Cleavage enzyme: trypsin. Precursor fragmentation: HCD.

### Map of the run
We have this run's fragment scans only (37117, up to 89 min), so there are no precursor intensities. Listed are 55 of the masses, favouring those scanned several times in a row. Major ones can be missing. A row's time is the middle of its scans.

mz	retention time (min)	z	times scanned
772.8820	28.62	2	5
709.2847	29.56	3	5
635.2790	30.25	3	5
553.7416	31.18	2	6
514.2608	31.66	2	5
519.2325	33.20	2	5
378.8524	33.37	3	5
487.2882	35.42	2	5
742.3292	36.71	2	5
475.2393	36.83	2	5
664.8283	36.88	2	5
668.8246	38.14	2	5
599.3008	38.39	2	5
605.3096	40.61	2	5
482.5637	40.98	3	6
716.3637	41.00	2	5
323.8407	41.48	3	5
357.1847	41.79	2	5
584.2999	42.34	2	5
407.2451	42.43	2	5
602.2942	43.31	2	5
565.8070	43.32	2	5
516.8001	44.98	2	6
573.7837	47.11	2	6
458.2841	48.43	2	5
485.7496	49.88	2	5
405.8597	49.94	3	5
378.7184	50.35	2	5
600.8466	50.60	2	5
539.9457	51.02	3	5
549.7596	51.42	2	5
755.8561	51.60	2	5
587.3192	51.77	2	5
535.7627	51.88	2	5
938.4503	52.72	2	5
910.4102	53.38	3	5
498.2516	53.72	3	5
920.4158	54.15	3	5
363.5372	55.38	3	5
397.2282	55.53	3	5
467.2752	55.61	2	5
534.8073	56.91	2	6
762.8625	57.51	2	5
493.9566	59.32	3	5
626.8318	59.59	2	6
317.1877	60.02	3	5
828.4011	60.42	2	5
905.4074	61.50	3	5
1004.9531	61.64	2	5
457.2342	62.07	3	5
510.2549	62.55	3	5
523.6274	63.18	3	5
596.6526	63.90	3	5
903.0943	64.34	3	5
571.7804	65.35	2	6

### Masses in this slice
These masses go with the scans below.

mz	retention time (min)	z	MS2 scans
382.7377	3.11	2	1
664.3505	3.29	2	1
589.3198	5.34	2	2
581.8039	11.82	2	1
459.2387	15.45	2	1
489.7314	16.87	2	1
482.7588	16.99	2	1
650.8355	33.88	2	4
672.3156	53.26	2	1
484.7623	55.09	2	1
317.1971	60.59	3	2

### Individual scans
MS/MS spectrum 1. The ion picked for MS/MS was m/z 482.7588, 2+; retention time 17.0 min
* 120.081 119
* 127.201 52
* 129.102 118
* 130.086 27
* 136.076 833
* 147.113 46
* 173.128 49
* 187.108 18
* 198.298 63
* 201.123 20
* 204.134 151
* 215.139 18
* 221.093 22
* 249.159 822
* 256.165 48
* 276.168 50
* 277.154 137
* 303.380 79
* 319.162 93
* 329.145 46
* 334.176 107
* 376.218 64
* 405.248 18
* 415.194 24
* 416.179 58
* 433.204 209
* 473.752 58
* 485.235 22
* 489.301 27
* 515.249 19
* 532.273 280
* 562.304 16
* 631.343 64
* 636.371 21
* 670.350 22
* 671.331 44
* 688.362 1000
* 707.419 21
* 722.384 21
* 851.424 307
Plausible peptides:
  LYGVVNDGK, probability 99%
Assigned peaks:
147.113 y1
204.134 y2
319.162 y3
433.204 y4
532.273 y5
631.343 y6
688.362 y7
851.424 y8
277.154 b2
334.176 b3
129.102 y1-H2O
130.086 y1-NH3
187.108 y2-NH3
415.194 y4-H2O
416.179 y4-NH3
515.249 y5-NH3
670.350 y7-H2O
671.331 y7-NH3
249.159 a2
473.752 parent-H2O²⁺
221.093 int(YG)
256.165 int(GVV)
329.145 int(VND)
136.076 immonium Y

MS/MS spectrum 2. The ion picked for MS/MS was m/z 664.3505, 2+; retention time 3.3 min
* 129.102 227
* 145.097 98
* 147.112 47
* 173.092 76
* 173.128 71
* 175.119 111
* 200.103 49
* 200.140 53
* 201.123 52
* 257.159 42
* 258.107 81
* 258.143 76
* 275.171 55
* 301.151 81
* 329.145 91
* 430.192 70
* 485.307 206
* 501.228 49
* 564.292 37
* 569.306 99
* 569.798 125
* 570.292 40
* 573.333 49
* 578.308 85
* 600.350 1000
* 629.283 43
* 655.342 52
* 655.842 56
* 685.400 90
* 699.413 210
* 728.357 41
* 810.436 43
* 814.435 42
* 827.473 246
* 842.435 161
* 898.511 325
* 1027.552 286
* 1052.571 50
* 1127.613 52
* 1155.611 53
Plausible peptides:
  TAQEAQVPAKER, probability 99%
Assigned peaks:
175.119 y1
600.350 y5
699.413 y6
827.473 y7
898.511 y8
1027.552 y9
1155.611 y10
578.308 y10²⁺
173.092 b2
301.151 b3
430.192 b4
501.228 b5
629.283 b6
728.357 b7
569.306 y10-H2O²⁺
569.798 y10-NH3²⁺
145.097 a2
655.342 parent-H2O²⁺
655.842 parent-NH3²⁺
200.103 int(AQ)
200.140 int(AK)
258.107 int(QE)
258.143 int(KE)
329.145 int(AQE)

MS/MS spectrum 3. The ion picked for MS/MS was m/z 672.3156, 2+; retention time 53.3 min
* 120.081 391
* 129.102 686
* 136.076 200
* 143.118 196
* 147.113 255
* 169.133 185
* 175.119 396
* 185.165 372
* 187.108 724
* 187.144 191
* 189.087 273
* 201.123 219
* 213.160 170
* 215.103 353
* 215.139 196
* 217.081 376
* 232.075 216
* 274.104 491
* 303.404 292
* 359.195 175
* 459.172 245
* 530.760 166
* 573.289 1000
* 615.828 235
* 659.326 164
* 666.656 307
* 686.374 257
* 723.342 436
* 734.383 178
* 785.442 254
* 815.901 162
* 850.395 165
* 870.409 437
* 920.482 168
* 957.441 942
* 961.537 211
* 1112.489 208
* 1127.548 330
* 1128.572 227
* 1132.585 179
Plausible peptides:
  SEGLSFGNDVYR, probability 99%
Assigned peaks:
175.119 y1
723.342 y6
870.409 y7
957.441 y8
1127.548 y10
217.081 b2
274.104 b3
189.087 a2
120.081 immonium F
136.076 immonium Y

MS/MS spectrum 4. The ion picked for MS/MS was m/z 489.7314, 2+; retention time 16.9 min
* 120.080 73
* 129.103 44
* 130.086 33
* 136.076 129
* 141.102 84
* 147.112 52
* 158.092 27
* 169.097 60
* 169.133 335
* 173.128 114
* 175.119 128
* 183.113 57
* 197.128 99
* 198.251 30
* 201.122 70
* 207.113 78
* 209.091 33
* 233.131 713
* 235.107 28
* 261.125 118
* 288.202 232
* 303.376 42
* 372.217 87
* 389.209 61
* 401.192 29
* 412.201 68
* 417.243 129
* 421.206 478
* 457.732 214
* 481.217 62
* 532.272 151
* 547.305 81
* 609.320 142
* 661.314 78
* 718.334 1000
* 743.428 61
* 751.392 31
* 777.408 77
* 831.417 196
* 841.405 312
Plausible peptides:
  M[+15.9949]LGEDELR, probability 99%
Assigned peaks:
175.119 y1
288.202 y2
417.243 y3
532.272 y4
661.314 y5
718.334 y6
831.417 y7
261.125 b2
158.092 y1-NH3
197.128 b2-CH4SO
233.131 a2
457.732 parent-CH4SO²⁺
481.217 parent-NH3²⁺

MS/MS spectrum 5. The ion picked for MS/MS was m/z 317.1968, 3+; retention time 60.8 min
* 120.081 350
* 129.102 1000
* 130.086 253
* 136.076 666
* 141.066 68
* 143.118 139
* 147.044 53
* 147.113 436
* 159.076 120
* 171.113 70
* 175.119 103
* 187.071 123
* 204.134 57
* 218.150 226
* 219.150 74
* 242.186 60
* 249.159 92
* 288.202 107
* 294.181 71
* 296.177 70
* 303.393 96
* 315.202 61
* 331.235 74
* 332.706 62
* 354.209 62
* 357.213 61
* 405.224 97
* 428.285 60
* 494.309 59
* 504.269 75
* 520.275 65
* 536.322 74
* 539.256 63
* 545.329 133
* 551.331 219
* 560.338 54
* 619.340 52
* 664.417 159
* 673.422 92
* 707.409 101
Plausible peptides:
  YLKDVIAK, probability 99%
Assigned peaks:
147.113 y1
218.150 y2
331.235 y3
545.329 y5
673.422 y6
520.275 b4
619.340 b5
129.102 y1-H2O
130.086 y1-NH3
249.159 a2
357.213 int(LKD)
136.076 immonium Y

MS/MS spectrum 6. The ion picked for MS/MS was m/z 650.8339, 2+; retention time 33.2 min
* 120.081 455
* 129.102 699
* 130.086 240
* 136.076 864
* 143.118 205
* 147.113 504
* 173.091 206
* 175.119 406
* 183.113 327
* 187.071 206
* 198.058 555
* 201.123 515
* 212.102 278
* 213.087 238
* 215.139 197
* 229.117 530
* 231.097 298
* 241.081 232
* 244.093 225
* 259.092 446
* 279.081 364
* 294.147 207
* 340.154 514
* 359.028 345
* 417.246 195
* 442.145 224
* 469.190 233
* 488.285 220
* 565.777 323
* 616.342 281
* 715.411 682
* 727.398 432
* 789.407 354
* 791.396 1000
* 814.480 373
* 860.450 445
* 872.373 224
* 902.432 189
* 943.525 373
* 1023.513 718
Plausible peptides:
  EEVEVVQAAAQK, probability 90%
Assigned peaks:
147.113 y1
417.246 y4
488.285 y5
616.342 y6
715.411 y7
814.480 y8
943.525 y9
259.092 b2
129.102 y1-H2O
130.086 y1-NH3
241.081 b2-H2O
340.154 b3-H2O
469.190 b4-H2O
231.097 a2

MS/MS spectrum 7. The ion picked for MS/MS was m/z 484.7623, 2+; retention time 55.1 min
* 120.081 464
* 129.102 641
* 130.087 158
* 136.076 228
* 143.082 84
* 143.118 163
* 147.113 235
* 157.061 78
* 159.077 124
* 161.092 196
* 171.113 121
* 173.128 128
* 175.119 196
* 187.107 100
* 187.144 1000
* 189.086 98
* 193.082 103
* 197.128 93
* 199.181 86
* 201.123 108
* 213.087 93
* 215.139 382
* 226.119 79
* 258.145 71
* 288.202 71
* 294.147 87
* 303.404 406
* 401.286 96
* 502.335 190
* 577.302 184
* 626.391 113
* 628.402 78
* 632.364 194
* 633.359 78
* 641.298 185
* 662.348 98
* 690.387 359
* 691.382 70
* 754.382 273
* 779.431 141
Plausible peptides:
  TLLSLM[+15.9949]M[+15.9949]K, probability 99%
Assigned peaks:
147.113 y1
294.147 y2
641.298 y5
754.382 y6
215.139 b2
129.102 y1-H2O
130.087 y1-NH3
577.302 y5-CH4SO
690.387 y6-CH4SO
197.128 b2-H2O
187.144 a2

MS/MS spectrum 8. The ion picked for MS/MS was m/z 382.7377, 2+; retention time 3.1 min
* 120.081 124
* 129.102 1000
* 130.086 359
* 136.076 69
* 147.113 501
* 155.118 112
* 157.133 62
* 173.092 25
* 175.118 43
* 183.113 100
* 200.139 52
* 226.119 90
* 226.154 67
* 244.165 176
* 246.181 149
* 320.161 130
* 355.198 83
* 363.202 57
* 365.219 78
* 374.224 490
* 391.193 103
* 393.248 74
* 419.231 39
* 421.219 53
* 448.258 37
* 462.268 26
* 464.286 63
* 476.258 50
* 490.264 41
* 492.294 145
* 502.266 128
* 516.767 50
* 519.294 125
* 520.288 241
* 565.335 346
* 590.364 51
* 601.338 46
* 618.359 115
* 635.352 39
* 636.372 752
Plausible peptides:
  KATAFVK, probability 99%
Assigned peaks:
147.113 y1
246.181 y2
393.248 y3
464.286 y4
565.335 y5
636.372 y6
200.139 b2
519.294 b5
618.359 b6
129.102 y1-H2O
130.086 y1-NH3
183.113 b2-NH3
355.198 b4-NH3
502.266 b5-NH3
601.338 b6-NH3
590.364 a6
374.224 parent-NH3²⁺
173.092 int(AT)
320.161 int(TAF)
419.231 int(TAFV)
120.081 immonium F

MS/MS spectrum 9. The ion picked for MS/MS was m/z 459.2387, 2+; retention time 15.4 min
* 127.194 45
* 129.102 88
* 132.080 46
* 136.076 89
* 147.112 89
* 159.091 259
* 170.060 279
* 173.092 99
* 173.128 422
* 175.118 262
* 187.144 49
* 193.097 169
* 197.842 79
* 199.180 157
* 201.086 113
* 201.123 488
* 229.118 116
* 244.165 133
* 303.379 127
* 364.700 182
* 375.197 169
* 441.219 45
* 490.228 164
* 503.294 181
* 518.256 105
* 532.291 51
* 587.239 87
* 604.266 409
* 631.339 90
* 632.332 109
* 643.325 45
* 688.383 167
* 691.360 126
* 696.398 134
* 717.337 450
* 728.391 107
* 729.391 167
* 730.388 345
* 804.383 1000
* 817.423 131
Plausible peptides:
  ISLNDAER, probability 99%
Assigned peaks:
175.118 y1
375.197 y3
490.228 y4
604.266 y5
804.383 y7
201.123 b2
587.239 y5-NH3
173.128 a2
173.092 int(AE-CO)
201.086 int(AE)

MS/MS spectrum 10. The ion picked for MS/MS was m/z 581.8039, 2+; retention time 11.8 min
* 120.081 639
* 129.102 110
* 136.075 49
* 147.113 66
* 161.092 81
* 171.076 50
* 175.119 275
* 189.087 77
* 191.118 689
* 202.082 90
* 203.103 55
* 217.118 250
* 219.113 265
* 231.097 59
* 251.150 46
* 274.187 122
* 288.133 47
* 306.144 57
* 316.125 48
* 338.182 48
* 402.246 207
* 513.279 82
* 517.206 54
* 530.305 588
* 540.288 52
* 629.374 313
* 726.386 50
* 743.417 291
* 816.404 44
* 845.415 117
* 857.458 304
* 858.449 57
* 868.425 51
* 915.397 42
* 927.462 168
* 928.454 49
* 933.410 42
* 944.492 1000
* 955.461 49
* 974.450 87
Plausible peptides:
  AFSNNVQQVR, probability 99%
Assigned peaks:
175.119 y1
274.187 y2
402.246 y3
530.305 y4
629.374 y5
743.417 y6
857.458 y7
944.492 y8
219.113 b2
306.144 b3
513.279 y4-NH3
726.386 y6-NH3
927.462 y8-NH3
288.133 b3-H2O
517.206 b5-NH3
191.118 a2
202.082 int(SN)
316.125 int(SNN)
120.081 immonium F

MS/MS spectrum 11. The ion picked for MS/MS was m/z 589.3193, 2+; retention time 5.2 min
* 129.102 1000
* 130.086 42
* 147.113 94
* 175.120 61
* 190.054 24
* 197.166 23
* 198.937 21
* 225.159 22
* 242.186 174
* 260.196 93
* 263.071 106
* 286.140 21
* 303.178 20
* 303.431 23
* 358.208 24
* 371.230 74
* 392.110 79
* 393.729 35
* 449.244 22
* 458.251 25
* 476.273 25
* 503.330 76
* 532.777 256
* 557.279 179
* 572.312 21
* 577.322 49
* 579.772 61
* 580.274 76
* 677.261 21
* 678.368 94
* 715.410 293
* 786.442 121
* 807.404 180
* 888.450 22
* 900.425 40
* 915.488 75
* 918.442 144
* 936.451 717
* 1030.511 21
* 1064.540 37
Plausible peptides:
  LKEETTSEIK, probability 99%
Assigned peaks:
147.113 y1
260.196 y2
476.273 y4
577.322 y5
678.368 y6
807.404 y7
936.451 y8
1064.540 y9
532.777 y9²⁺
242.186 b2
371.230 b3
918.442 b8
129.102 y1-H2O
130.086 y1-NH3
225.159 b2-NH3
900.425 b8-H2O
Likely co-fragmented peptide: M[+15.9949]DEAPDKISR [z=2] - y1 175.120, b2 263.071, b3 392.110, y4 503.330, y6 715.410, y7 786.442, y8 915.488, y9 1030.511

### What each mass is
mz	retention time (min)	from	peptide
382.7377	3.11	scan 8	KATAFVK
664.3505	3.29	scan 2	TAQEAQVPAKER
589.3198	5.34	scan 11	LKEETTSEIK
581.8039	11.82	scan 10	AFSNNVQQVR
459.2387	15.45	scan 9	ISLNDAER
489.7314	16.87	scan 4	M[+15.9949]LGEDELR
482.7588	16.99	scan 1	LYGVVNDGK
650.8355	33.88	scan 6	EEVEVVQAAAQK
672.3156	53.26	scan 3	SEGLSFGNDVYR
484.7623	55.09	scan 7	TLLSLM[+15.9949]M[+15.9949]K
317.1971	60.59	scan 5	YLKDVIAK